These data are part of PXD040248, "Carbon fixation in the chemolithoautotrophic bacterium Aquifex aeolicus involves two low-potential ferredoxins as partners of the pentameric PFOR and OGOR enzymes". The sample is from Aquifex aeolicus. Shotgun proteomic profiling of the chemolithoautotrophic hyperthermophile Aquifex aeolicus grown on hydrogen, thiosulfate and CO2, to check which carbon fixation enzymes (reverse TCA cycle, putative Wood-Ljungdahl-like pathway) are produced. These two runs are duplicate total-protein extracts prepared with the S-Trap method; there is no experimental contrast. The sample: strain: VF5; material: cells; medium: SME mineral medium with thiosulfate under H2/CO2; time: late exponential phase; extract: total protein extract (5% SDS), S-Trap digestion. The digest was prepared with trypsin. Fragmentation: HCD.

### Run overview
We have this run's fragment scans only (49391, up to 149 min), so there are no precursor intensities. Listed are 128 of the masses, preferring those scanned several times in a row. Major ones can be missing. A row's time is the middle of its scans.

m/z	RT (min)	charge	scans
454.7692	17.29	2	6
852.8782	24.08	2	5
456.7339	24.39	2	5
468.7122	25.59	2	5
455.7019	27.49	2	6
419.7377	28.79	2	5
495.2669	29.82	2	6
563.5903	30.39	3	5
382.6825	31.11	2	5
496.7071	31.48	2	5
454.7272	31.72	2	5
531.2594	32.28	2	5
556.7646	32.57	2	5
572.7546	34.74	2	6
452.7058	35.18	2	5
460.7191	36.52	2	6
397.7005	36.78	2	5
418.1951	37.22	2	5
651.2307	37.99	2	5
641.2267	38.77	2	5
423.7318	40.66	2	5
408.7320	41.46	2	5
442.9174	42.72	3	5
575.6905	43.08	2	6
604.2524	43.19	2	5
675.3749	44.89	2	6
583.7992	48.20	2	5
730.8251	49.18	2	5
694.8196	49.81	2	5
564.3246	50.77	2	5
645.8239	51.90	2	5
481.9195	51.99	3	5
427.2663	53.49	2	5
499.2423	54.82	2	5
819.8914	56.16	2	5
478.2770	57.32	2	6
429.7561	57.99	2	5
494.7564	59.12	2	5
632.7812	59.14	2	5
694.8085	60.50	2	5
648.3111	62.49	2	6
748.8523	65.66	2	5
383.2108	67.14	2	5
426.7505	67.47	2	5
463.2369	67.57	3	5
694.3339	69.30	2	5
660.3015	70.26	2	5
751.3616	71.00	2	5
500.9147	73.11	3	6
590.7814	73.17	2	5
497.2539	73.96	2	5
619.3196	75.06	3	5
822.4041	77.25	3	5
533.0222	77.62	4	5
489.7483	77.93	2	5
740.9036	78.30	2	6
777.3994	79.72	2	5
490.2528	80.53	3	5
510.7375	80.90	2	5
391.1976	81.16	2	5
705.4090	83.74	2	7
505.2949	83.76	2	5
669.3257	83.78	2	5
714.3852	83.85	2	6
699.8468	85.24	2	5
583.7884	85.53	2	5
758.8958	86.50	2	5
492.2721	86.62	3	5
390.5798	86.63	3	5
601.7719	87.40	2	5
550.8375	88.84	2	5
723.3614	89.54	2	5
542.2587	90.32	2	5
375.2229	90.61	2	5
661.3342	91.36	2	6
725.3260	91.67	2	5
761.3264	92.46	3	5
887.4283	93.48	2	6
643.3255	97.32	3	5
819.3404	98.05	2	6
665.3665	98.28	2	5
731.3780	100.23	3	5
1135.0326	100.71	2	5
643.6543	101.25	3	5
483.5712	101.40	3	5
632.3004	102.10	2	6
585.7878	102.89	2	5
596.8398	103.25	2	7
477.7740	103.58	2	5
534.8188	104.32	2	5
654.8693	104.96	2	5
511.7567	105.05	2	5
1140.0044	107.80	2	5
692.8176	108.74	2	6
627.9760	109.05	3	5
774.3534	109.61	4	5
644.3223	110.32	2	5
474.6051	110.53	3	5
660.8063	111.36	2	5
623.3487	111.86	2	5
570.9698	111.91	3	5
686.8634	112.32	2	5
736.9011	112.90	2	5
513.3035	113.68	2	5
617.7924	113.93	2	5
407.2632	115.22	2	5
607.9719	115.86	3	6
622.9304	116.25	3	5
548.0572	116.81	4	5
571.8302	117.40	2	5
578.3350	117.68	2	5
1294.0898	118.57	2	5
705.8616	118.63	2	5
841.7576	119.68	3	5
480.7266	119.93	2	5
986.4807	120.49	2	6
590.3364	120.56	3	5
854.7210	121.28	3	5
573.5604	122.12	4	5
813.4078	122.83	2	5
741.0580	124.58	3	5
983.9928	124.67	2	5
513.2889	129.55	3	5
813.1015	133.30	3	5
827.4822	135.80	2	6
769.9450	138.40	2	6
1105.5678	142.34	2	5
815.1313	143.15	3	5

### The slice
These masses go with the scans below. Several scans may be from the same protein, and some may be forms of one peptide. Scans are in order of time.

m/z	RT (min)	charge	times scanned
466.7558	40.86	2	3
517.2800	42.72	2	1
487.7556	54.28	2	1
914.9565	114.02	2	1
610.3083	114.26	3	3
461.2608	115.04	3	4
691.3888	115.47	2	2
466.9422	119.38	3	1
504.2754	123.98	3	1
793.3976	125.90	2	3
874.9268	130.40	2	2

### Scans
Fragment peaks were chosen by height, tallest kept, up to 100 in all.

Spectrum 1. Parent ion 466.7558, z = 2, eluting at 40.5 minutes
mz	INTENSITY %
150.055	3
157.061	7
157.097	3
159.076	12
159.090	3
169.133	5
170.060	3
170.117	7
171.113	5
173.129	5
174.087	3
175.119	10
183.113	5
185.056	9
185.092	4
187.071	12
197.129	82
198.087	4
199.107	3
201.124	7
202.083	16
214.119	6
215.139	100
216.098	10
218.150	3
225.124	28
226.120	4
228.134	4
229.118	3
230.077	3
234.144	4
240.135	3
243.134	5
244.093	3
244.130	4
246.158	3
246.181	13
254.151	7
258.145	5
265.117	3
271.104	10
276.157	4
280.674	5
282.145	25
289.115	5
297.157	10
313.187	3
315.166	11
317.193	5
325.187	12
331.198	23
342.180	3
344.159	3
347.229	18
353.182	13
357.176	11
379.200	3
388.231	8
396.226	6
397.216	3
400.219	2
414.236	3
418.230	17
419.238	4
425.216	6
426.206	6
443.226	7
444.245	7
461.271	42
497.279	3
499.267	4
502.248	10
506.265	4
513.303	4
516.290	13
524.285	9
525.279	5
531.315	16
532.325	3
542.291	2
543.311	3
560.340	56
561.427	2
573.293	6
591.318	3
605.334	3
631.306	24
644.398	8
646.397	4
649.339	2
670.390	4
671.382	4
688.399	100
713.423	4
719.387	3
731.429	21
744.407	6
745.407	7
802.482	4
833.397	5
Peak identities:
234.144,y2 +SK
331.198,y3 +P
418.230,y4 +S
531.315,y5 +L
644.398,y6 +L
731.429,y7 +S
202.083,b2 +SN
289.115,b3 +S
313.187,y3-H2O
400.219,y4-H2O
513.303,y5-H2O
713.423,y7-H2O
414.236,y8-H2O++
185.056,b2-NH3
271.104,b3-H2O
174.087,a2
ID: SNSLLSPSK (fairly high, 90%)

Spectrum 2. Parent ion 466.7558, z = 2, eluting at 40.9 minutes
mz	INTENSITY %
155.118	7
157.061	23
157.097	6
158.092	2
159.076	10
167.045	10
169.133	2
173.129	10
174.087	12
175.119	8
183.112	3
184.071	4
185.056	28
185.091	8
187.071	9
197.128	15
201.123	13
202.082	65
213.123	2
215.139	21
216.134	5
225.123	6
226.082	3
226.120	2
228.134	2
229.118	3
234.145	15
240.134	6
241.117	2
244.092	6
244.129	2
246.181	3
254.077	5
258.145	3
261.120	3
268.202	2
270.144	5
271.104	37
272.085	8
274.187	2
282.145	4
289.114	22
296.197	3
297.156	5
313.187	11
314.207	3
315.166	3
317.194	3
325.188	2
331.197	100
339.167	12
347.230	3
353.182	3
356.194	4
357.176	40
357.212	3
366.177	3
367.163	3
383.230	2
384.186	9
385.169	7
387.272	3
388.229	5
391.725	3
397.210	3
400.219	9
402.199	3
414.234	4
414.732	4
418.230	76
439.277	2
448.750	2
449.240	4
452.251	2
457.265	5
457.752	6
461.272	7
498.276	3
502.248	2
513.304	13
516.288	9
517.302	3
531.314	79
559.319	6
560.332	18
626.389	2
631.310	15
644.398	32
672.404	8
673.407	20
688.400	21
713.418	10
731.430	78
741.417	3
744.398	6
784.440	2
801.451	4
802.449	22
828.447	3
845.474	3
Same precursor as scan 1 and at about the same time. Shared peaks include that scan's b2, b3, y2, y3, y4, y5, y6 and y7.
Peak identities:
234.145,y2 +SK
331.197,y3 +P
418.230,y4 +S
531.314,y5 +L
644.398,y6 +L
731.430,y7 +S
845.474,y8 +N
202.082,b2 +SN
289.114,b3 +S
402.199,b4 +L
216.134,y2-H2O
313.187,y3-H2O
400.219,y4-H2O
513.304,y5-H2O
626.389,y6-H2O
713.418,y7-H2O
357.212,y7-H2O++
828.447,y8-NH3
414.234,y8-H2O++
184.071,b2-H2O
185.056,b2-NH3
271.104,b3-H2O
272.085,b3-NH3
384.186,b4-H2O
385.169,b4-NH3
174.087,a2
261.120,a3
457.752,precursor-H2O++
157.097,int(SP-CO)
173.129,int(SL-CO)
183.112,int(SL-H2O)
185.091,int(SP)
201.123,int(SL)
296.197,int(SLL-H2O)
297.156,int(NSL-H2O)
314.207,int(SLL)
315.166,int(NSL)
414.732,y8-H2O++ isotope
ID: SNSLLSPSK (high, 99%)

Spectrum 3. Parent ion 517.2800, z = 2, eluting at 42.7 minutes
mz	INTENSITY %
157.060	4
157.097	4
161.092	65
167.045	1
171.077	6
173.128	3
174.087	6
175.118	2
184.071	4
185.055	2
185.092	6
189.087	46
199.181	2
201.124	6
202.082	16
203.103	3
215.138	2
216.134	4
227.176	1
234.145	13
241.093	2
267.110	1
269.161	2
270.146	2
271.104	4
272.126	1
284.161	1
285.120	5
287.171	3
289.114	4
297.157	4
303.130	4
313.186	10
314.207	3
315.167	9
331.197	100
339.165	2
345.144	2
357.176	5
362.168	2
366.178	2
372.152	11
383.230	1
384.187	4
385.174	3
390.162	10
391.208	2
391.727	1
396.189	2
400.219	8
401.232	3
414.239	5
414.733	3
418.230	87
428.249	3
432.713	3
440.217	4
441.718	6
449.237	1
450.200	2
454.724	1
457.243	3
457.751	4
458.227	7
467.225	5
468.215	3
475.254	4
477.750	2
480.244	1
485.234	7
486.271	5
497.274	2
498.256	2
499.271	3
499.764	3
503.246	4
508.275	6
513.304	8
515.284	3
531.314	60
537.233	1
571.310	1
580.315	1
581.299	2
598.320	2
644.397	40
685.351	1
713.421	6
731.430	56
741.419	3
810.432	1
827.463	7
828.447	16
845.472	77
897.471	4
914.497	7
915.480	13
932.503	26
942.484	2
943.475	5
Relative to scan 1, this peptide measures about 101.05 Da heavier. Shared peaks include scan 1's y2, y3, y4, y5, y6 and y7. Shifted by that mass: scan 1's b2 to 303.130 (b3 here), b3 to 390.162 (b4 here).
Peak identities:
234.145,y2 +SK
331.197,y3 +P
418.230,y4 +S
531.314,y5 +L
644.397,y6 +L
731.430,y7 +S
845.472,y8 +N
932.503,y9 +S
189.087,b2 +TS
303.130,b3 +N
390.162,b4 +S
503.246,b5 +L
216.134,y2-H2O
313.186,y3-H2O
400.219,y4-H2O
513.304,y5-H2O
713.421,y7-H2O
827.463,y8-H2O
828.447,y8-NH3
414.239,y8-H2O++
914.497,y9-H2O
915.480,y9-NH3
457.751,y9-H2O++
171.077,b2-H2O
285.120,b3-H2O
372.152,b4-H2O
485.234,b5-H2O
598.320,b6-H2O
685.351,b7-H2O
161.092,a2
362.168,a4
475.254,a5
508.275,precursor-H2O++
157.097,int(SP-CO)
173.128,int(SL-CO)
174.087,int(SN-CO)
184.071,int(SN-H2O)
185.092,int(SP)
199.181,int(LL-CO)
201.124,int(SL)
202.082,int(SN)
227.176,int(LL)
271.104,int(SNS-H2O)
272.126,int(SPS)
289.114,int(SNS)
297.157,int(NSL-H2O)
314.207,int(SLL)
315.167,int(NSL)
428.249,int(NSLL)
ID: TSNSLLSPSK (high, 99%)

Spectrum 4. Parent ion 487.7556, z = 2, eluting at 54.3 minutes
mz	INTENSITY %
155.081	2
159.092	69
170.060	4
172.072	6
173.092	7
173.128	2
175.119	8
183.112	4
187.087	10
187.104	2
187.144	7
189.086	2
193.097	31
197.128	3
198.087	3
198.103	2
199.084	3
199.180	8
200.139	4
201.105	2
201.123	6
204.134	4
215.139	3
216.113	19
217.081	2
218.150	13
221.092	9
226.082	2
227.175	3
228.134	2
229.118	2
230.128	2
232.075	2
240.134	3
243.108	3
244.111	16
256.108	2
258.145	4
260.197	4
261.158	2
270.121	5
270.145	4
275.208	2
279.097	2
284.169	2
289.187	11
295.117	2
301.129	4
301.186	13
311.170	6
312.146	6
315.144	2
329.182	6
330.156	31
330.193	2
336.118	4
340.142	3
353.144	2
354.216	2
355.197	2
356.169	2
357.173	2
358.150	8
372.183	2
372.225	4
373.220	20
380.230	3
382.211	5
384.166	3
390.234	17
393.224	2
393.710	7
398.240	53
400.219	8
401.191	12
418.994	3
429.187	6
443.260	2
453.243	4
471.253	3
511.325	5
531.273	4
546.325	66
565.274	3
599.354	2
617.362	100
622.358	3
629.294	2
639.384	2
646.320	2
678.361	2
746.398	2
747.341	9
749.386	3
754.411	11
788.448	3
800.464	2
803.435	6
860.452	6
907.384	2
Peak identities:
218.150,y2 +AK
289.187,y3 +A
390.234,y4 +T
546.325,y6 +GV
617.362,y7 +A
803.435,y8 +W
172.072,b3 +GGG
358.150,b4 +W
429.187,b5 +A
200.139,y2-H2O
201.123,y2-NH3
372.225,y4-H2O
599.354,y7-H2O
393.710,y8-NH3++
340.142,b4-H2O
330.156,a4
401.191,a5
155.081,int(TA-H2O)
173.092,int(TA)
228.134,int(AGV)
240.134,int(GVT-H2O)
258.145,int(GVT)
301.129,int(GGW)
315.144,int(GWA)
329.182,int(AGVT)
159.092,Imm-W
ID: GGGWAGVTAAK (high, 99%)

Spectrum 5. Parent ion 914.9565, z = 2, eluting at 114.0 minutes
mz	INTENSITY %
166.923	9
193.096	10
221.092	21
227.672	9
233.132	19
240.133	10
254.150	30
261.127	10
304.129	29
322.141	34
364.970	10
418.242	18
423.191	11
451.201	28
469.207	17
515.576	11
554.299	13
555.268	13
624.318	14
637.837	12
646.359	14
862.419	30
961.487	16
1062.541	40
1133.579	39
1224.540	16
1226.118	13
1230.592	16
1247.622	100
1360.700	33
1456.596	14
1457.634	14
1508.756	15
Peak identities:
418.242,y3 +RDK
646.359,y5 +ID
862.419,y7 +TD
961.487,y8 +V
1062.541,y9 +T
1133.579,y10 +A
1247.622,y11 +N
624.318,y11++
1360.700,y12 +I
221.092,b2 +GY
322.141,b3 +T
469.207,b4 +F
1230.592,y11-NH3
304.129,b3-H2O
451.201,b4-H2O
193.096,a2
ID: GYTFINATVTDIDRDK (high, 99%)

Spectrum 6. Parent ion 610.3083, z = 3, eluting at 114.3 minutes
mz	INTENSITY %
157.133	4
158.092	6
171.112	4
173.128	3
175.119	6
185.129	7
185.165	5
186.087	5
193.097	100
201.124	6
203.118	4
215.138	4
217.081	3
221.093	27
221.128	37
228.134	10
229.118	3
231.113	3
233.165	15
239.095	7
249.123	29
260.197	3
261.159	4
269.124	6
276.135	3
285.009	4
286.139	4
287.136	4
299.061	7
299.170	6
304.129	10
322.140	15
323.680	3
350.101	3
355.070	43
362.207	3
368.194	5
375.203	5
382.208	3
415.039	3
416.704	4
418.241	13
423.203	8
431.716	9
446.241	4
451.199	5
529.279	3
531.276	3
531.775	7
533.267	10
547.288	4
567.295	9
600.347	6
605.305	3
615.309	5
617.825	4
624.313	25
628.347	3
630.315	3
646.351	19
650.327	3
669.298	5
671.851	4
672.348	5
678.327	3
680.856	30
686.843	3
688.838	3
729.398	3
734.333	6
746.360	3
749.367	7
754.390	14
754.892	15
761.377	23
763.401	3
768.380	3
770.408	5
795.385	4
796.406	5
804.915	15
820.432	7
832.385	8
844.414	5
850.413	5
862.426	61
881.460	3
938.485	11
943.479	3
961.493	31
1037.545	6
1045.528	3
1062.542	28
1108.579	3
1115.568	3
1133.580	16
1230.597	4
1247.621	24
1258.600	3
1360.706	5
The same neutral mass as scan 5, at another charge and at about the same time. Shared peaks include that scan's y5, y7, y8, y9, y10, y11, y11++ and y12.
Peak identities:
418.241,y3 +RDK
533.267,y4 +D
646.351,y5 +I
323.680,y5++
761.377,y6 +D
862.426,y7 +T
431.716,y7++
961.493,y8 +V
1062.542,y9 +T
531.775,y9++
1133.580,y10 +A
567.295,y10++
1247.621,y11 +N
624.313,y11++
1360.706,y12 +I
680.856,y12++
754.390,y13++ +F
804.915,y14++ +T
221.093,b2 +GY
322.140,b3 +T
628.347,y5-H2O
844.414,y7-H2O
423.203,y7-NH3++
943.479,y8-H2O
1115.568,y10-H2O
1230.597,y11-NH3
615.309,y11-H2O++
671.851,y12-H2O++
672.348,y12-NH3++
796.406,y14-NH3++
304.129,b3-H2O
451.199,b4-H2O
678.327,b6-H2O
749.367,b7-H2O
850.413,b8-H2O
193.097,a2
158.092,int(NA-CO)
173.128,int(TV-CO)
186.087,int(NA)
201.124,int(TV)
217.081,int(TD)
221.128,int(TF-CO)
228.134,int(IN)
229.118,int(DI)
231.113,int(TF-H2O)
233.165,int(FI-CO)
249.123,int(TF)
261.159,int(FI)
269.124,int(NAT-H2O)
287.136,int(NAT)
299.170,int(INA)
362.207,int(TFI)
375.203,int(FIN)
446.241,int(FINA)
754.892,y13++ isotope
ID: GYTFINATVTDIDRDK (high, 99%)

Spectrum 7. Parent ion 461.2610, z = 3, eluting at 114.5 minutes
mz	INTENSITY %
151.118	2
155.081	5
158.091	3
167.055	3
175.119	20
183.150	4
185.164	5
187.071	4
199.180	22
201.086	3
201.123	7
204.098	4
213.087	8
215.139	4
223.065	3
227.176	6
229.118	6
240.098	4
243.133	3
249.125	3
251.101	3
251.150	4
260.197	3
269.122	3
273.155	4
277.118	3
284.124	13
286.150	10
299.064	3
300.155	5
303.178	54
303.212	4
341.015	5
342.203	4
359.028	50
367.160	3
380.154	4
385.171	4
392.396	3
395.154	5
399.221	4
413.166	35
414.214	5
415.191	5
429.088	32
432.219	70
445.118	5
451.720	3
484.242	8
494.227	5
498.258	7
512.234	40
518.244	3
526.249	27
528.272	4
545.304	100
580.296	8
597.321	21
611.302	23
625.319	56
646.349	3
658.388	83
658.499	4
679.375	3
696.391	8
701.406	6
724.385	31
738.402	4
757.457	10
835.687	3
Peak identities:
175.119,y1 +R
303.178,y2 +Q
432.219,y3 +E
545.304,y4 +I
273.155,y4++
658.388,y5 +L
757.457,y6 +V
526.249,b5
625.319,b6 +V
724.385,b7 +V
158.091,y1-NH3
286.150,y2-NH3
414.214,y3-H2O
415.191,y3-NH3
528.272,y4-NH3
183.150,a2
498.258,a5
597.321,a6
696.391,a7
187.071,int(DA)
199.180,int(LI-CO)
201.086,int(AE)
201.123,int(EV-CO)
213.087,int(PD)
215.139,int(IE-CO)
227.176,int(LI)
229.118,int(EV)
243.133,int(IE)
284.124,int(PDA)
300.155,int(AEV)
399.221,int(AEVV)
413.166,int(PDAE)
512.234,int(PDAEV)
611.302,int(PDAEVV)
ID: IPDAEVVLIEQR (high, 98%)

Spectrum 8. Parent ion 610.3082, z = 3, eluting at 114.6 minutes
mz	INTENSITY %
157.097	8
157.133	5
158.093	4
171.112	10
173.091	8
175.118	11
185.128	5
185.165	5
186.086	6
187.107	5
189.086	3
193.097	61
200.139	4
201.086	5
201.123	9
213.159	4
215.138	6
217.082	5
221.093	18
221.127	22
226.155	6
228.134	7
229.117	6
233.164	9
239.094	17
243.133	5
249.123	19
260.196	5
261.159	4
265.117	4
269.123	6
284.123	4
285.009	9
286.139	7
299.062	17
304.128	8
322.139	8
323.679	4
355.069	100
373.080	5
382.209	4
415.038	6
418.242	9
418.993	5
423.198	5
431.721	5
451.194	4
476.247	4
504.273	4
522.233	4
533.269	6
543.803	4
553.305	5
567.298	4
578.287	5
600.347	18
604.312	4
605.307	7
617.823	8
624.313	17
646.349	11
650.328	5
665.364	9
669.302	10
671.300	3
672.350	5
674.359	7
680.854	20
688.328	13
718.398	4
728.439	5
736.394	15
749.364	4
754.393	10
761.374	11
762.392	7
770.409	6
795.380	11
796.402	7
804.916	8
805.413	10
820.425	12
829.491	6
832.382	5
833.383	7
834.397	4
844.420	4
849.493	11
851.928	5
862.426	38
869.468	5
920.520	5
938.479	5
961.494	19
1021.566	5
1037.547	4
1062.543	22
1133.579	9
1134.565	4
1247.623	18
Same precursor as scan 6 and at about the same time. Recurring here: that scan's y9, y10, y10++, y11, y11++, y12++, y13++ and y14++.
Peak identities:
418.242,y3 +RDK
533.269,y4 +D
646.349,y5 +I
323.679,y5++
761.374,y6 +D
862.426,y7 +T
431.721,y7++
961.494,y8 +V
1062.543,y9 +T
1133.579,y10 +A
567.298,y10++
1247.623,y11 +N
624.313,y11++
680.854,y12++ +I
754.393,y13++ +F
804.916,y14++ +T
221.093,b2 +GY
322.139,b3 +T
844.420,y7-H2O
423.198,y7-NH3++
672.350,y12-NH3++
796.402,y14-NH3++
304.128,b3-H2O
451.194,b4-H2O
749.364,b7-H2O
833.383,b15-NH3++
193.097,a2
604.312,precursor-H2O+++
476.247,int(TFIN)
805.413,y14++ isotope
ID: GYTFINATVTDIDRDK (high, 99%)

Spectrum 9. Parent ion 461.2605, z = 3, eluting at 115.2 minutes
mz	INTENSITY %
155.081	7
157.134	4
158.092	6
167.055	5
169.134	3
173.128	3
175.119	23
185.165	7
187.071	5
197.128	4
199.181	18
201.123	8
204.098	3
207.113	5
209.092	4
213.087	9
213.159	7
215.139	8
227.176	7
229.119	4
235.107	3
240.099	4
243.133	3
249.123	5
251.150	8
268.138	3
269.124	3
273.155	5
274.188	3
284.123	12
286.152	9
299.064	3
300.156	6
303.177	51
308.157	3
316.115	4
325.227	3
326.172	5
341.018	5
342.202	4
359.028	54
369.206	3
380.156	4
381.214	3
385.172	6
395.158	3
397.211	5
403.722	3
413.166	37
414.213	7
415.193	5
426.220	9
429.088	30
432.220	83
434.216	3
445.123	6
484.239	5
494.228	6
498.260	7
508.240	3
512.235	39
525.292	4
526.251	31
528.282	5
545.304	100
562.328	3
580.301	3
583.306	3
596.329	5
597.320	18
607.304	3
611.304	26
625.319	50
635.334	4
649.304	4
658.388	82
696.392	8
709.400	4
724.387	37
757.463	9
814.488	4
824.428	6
Same precursor as scan 7. Recurring here: scan 7's b7, y1, y2, y3, y4, y4++, y5 and y6.
Peak identities:
175.119,y1 +R
303.177,y2 +Q
432.220,y3 +E
545.304,y4 +I
273.155,y4++
658.388,y5 +L
757.463,y6 +V
326.172,b3 +IPD
397.211,b4 +A
526.251,b5 +E
625.319,b6 +V
724.387,b7 +V
158.092,y1-NH3
286.152,y2-NH3
414.213,y3-H2O
415.193,y3-NH3
528.282,y4-NH3
308.157,b3-H2O
508.240,b5-H2O
607.304,b6-H2O
597.320,a6
696.392,a7
185.165,int(VL-CO)
187.071,int(DA)
199.181,int(LI-CO)
201.123,int(EV-CO)
213.087,int(PD)
213.159,int(VL)
215.139,int(IE-CO)
227.176,int(LI)
229.119,int(EV)
243.133,int(IE)
284.123,int(PDA)
300.156,int(AEV)
316.115,int(DAE)
413.166,int(PDAE)
512.235,int(PDAEV)
611.304,int(PDAEVV)
ID: IPDAEVVLIEQR (high, 99%)

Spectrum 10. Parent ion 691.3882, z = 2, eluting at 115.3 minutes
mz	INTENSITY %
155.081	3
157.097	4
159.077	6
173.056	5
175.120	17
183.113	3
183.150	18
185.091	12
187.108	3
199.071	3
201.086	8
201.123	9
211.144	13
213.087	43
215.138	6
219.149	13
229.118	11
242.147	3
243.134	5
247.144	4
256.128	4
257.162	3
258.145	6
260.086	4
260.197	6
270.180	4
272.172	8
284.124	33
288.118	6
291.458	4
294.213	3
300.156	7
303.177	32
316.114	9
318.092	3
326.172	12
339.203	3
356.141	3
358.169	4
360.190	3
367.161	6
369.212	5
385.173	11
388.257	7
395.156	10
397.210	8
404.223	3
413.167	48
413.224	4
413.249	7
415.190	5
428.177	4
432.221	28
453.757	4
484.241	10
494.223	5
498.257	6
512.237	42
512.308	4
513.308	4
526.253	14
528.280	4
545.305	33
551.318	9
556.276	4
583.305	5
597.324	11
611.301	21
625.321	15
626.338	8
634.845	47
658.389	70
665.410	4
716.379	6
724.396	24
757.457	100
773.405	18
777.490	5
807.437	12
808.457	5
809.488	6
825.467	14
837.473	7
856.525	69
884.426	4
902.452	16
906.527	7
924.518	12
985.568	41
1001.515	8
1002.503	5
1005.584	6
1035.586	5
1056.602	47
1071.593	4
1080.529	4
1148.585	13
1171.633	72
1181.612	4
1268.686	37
Same neutral mass as scan 7, at another charge. Recurring here: that scan's b5, b6, y1, y2, y3, y4, y5 and y6.
Peak identities:
175.120,y1 +R
303.177,y2 +Q
432.221,y3 +E
545.305,y4 +I
658.389,y5 +L
757.457,y6 +V
856.525,y7 +V
985.568,y8 +E
1056.602,y9 +A
1171.633,y10 +D
1268.686,y11 +P
634.845,y11++
211.144,b2 +IP
326.172,b3 +D
397.210,b4 +A
526.253,b5 +E
625.321,b6 +V
837.473,b8 +VL
415.190,y3-NH3
528.280,y4-NH3
626.338,y11-NH3++
183.150,a2
369.212,a4
498.257,a5
597.324,a6
185.091,int(PD-CO)
201.086,int(AE)
201.123,int(EV-CO)
213.087,int(PD)
215.138,int(IE-CO)
229.118,int(EV)
243.134,int(IE)
284.124,int(PDA)
300.156,int(AEV)
316.114,int(DAE)
413.167,int(PDAE)
512.237,int(PDAEV)
611.301,int(PDAEVV)
ID: IPDAEVVLIEQR (high, 99%)

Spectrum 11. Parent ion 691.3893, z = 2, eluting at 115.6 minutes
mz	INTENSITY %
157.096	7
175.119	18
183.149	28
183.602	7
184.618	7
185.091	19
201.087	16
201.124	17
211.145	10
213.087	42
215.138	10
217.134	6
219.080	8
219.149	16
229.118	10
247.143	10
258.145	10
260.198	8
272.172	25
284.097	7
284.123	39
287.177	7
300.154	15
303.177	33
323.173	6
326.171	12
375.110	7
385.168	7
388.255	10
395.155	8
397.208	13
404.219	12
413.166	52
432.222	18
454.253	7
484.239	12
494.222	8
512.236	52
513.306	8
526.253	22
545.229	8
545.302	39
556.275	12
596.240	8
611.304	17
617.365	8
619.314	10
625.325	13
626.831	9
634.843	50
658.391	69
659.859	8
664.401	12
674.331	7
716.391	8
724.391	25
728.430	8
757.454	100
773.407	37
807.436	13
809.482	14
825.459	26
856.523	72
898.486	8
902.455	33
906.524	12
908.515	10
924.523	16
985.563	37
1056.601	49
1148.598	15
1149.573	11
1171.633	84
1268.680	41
Same precursor as scan 10 and at about the same time. The peaks in common include that scan's y5, y6, y7, y8, y9, y10, y11 and y11++.
Peak identities:
175.119,y1 +R
303.177,y2 +Q
432.222,y3 +E
545.302,y4 +I
658.391,y5 +L
757.454,y6 +V
856.523,y7 +V
985.563,y8 +E
1056.601,y9 +A
1171.633,y10 +D
1268.680,y11 +P
634.843,y11++
211.145,b2 +IP
326.171,b3 +D
397.208,b4 +A
526.253,b5 +E
625.325,b6 +V
724.391,b7 +V
183.149,a2
185.091,int(PD-CO)
201.087,int(AE)
201.124,int(EV-CO)
213.087,int(PD)
229.118,int(EV)
284.123,int(PDA)
300.154,int(AEV)
413.166,int(PDAE)
512.236,int(PDAEV)
611.304,int(PDAEVV)
ID: IPDAEVVLIEQR (high, 99%)

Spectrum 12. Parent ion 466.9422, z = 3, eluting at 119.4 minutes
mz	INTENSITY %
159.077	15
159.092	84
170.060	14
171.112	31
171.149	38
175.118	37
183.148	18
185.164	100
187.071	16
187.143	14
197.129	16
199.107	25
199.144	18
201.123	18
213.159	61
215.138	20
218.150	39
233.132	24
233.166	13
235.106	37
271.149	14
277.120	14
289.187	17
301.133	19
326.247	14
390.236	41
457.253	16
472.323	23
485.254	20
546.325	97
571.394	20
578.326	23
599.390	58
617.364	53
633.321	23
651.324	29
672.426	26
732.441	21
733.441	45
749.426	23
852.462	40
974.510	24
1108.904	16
Compared with scan 4, the neutral mass is about 424.31 Da heavier. The peaks in common include scan 4's y2, y3, y4, y6 and y7.
Peak identities:
218.150,y2 +AK
289.187,y3 +A
390.236,y4 +T
546.325,y6 +GV
617.364,y7 +A
974.510,y11
213.159,b2 +IV
326.247,b3 +I
201.123,y2-NH3
185.164,a2
301.133,int(GGW)
159.092,Imm-W
ID: IVIVGGGWAGVTAAK (high, 99%)

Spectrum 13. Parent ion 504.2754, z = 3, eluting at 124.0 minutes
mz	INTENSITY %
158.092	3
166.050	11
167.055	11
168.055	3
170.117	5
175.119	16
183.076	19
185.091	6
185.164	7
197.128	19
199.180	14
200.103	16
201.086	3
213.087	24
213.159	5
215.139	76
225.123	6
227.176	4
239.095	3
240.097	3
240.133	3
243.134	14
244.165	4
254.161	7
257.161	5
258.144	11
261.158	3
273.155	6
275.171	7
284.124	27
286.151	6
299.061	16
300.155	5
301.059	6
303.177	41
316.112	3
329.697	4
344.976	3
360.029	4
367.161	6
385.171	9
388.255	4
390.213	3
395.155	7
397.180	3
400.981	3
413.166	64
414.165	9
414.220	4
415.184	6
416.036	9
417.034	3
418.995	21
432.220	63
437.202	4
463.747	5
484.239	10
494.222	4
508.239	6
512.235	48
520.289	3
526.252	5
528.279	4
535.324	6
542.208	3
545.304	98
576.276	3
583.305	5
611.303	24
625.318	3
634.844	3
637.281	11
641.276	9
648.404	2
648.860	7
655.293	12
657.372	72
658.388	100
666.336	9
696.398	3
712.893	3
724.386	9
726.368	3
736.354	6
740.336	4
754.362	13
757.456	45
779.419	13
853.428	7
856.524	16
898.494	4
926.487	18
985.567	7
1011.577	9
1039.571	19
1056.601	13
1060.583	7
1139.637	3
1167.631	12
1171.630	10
Compared with scan 11, this peptide measures about 129.04 Da heavier. Recurring here: that scan's y4, y5, y6, y7, y8, y9, y10 and y11++. Moved by the same mass: scan 11's b4 to 526.252 (b5 here), b5 to 655.293 (b6 here), b6 to 754.362 (b7 here), b7 to 853.428 (b8 here).
Peak identities:
175.119,y1 +R
303.177,y2 +Q
432.220,y3 +E
545.304,y4 +I
273.155,y4++
658.388,y5 +L
329.697,y5++
757.456,y6 +V
856.524,y7 +V
985.567,y8 +E
1056.601,y9 +A
1171.630,y10 +D
634.844,y11++ +P
243.134,b2 +EI
526.252,b5 +PDA
655.293,b6 +E
754.362,b7 +V
853.428,b8 +V
158.092,y1-NH3
286.151,y2-NH3
528.279,y4-NH3
1039.571,y9-NH3
520.289,y9-NH3++
225.123,b2-H2O
437.202,b4-H2O
508.239,b5-H2O
637.281,b6-H2O
736.354,b7-H2O
215.139,a2
726.368,a7
183.076,int(AE-H2O)
185.091,int(PD-CO)
185.164,int(VL-CO)
199.180,int(LI-CO)
201.086,int(AE)
213.087,int(PD)
213.159,int(VL)
227.176,int(LI)
284.124,int(PDA)
300.155,int(AEV)
316.112,int(DAE)
413.166,int(PDAE)
415.184,int(DAEV)
512.235,int(PDAEV)
611.303,int(PDAEVV)
ID: EIPDAEVVLIEQR (high, 99%)

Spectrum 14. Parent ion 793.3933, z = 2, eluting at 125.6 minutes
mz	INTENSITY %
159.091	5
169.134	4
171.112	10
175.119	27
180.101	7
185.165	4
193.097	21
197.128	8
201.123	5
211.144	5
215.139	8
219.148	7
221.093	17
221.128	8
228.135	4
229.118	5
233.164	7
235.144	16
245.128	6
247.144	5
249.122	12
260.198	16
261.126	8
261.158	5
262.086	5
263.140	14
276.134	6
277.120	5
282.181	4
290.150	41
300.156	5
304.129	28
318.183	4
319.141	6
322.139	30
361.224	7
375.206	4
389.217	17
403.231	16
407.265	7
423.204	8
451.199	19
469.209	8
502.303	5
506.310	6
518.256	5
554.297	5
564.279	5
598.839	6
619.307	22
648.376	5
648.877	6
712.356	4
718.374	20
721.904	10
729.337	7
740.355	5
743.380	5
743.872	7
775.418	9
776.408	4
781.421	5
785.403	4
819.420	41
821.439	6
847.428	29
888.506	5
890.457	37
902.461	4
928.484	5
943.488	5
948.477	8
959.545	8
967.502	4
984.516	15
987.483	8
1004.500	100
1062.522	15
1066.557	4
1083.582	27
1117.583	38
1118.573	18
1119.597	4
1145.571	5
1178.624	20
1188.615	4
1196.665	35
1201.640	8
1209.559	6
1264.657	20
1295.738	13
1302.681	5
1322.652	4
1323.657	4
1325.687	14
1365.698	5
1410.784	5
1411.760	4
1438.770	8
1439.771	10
Compared with scan 5, the neutral mass is about 243.13 Da lighter. Recurring here: that scan's b2, b3 and b4. Moved by the same mass: scan 5's y3 to 175.119 (y1 here), y5 to 403.231 (y3 here), y7 to 619.307 (y5 here), y8 to 718.374 (y6 here), y9 to 819.420 (y7 here).
Peak identities:
175.119,y1 +R
290.150,y2 +D
403.231,y3 +I
518.256,y4 +D
619.307,y5 +T
718.374,y6 +V
819.420,y7 +T
890.457,y8 +A
1004.500,y9 +N
1117.583,y10 +I
1264.657,y11 +F
1365.698,y12 +T
221.093,b2 +GY
322.139,b3 +T
469.209,b4 +F
967.502,b9
987.483,y9-NH3
304.129,b3-H2O
451.199,b4-H2O
564.279,b5-H2O
193.097,a2
201.123,int(TV)
221.128,int(TF-CO)
228.135,int(IN)
229.118,int(DI)
233.164,int(FI-CO)
249.122,int(TF)
261.158,int(FI)
375.206,int(FIN)
ID: GYTFINATVTDIDR (high, 99%)

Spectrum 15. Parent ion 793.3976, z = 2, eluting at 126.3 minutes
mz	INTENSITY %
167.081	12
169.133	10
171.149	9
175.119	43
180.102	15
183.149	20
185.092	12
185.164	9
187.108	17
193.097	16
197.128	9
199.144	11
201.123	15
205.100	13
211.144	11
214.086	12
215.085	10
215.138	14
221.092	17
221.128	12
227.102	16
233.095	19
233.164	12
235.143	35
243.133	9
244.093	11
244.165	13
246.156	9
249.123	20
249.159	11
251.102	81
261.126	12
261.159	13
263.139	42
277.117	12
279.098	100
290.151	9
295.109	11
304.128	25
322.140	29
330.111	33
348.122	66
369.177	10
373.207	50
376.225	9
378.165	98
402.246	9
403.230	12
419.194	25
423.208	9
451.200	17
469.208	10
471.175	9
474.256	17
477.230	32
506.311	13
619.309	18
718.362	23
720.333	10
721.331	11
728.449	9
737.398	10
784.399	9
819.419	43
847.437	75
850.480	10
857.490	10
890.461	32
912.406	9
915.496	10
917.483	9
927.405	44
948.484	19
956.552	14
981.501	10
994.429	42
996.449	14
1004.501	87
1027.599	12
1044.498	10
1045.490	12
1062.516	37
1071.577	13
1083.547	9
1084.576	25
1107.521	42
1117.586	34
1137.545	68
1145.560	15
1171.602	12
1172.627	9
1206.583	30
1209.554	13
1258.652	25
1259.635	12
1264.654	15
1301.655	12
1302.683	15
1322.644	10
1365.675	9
The same precursor as scan 14. The peaks in common include scan 14's y1, y3, y5, y7, y8, y9, y10 and y11.
Peak identities:
175.119,y1 +R
403.230,y3 +ID
619.309,y5 +TD
819.419,y7 +TV
890.461,y8 +A
1004.501,y9 +N
1117.586,y10 +I
1264.654,y11 +F
221.092,b2 +GY
322.140,b3 +T
469.208,b4 +F
304.128,b3-H2O
451.200,b4-H2O
193.097,a2
784.399,precursor-H2O++
373.207,int(ATVT)
ID: GYTFINATVTDIDR (high, 99%)

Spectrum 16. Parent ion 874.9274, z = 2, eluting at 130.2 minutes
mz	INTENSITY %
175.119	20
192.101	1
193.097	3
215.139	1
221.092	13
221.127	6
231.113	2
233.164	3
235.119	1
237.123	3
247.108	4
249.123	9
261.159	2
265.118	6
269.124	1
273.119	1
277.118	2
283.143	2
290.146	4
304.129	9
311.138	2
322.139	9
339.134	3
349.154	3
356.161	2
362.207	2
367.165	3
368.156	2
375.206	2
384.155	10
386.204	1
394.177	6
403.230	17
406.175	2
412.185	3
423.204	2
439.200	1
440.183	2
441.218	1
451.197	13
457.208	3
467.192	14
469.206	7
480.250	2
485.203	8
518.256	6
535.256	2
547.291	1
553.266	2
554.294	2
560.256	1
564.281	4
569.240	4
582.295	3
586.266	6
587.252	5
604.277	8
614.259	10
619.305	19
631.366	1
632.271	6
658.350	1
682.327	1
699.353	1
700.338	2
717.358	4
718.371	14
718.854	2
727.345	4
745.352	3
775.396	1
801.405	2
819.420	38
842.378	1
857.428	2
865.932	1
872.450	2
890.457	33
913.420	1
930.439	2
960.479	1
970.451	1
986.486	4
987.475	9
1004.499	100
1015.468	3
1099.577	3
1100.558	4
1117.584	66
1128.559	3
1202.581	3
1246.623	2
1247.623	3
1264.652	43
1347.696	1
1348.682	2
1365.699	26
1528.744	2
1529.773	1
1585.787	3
Relative to scan 15, the neutral mass is about 163.06 Da heavier. Recurring here: scan 15's y1, y3, y5, y7, y8, y9, y10 and y11. Moved by the same mass: scan 15's b2 to 384.155 (b3 here), b3 to 485.203 (b4 here), b4 to 632.271 (b5 here).
Peak identities:
175.119,y1 +R
290.146,y2 +D
403.230,y3 +I
518.256,y4 +D
619.305,y5 +T
718.371,y6 +V
819.420,y7 +T
890.457,y8 +A
1004.499,y9 +N
1117.584,y10 +I
1264.652,y11 +F
1365.699,y12 +T
1585.787,y14 +GY
221.092,b2 +YG
384.155,b3 +Y
485.203,b4 +T
632.271,b5 +F
745.352,b6 +I
930.439,b8 +NA
273.119,y2-NH3
386.204,y3-NH3
801.405,y7-H2O
872.450,y8-H2O
986.486,y9-H2O
987.475,y9-NH3
1099.577,y10-H2O
1100.558,y10-NH3
1247.623,y11-NH3
1347.696,y12-H2O
1348.682,y12-NH3
467.192,b4-H2O
614.259,b5-H2O
727.345,b6-H2O
842.378,b7-NH3
193.097,a2
356.161,a3
457.208,a4
604.277,a5
717.358,a6
221.127,int(TF-CO)
231.113,int(TF-H2O)
233.164,int(FI-CO)
237.123,int(YT-CO)
247.108,int(YT-H2O)
249.123,int(TF)
261.159,int(FI)
265.118,int(YT)
304.129,int(GYT-H2O)
322.139,int(GYT)
362.207,int(TFI)
394.177,int(YTF-H2O)
412.185,int(YTF)
469.206,int(GYTF)
ID: YGYTFINATVTDIDR (high, 99%)

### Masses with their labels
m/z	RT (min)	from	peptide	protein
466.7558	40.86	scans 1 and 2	SNSLLSPSK	dhsU
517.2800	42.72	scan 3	TSNSLLSPSK	dhsU
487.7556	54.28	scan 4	GGGWAGVTAAK	dhsU
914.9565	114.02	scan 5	GYTFINATVTDIDRDK	dhsU
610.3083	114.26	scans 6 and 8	GYTFINATVTDIDRDK	dhsU
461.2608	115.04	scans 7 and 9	IPDAEVVLIEQR	dhsU
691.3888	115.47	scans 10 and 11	IPDAEVVLIEQR	dhsU
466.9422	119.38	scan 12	IVIVGGGWAGVTAAK	dhsU
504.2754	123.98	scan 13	EIPDAEVVLIEQR	dhsU
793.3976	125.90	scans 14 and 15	GYTFINATVTDIDR	dhsU
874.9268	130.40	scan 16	YGYTFINATVTDIDR	dhsU

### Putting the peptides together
- Scans 1, 2, 3, 4, 5, 6, 7, 8, 9, 10, 11, 12, 13, 14, 15 and 16: 9 peptides of Flavocytochrome C sulfide dehydrogenase (dhsU, O66598). These scans cover residues 32-41, 45-59, 64-76 and 109-125 of its 436 residues.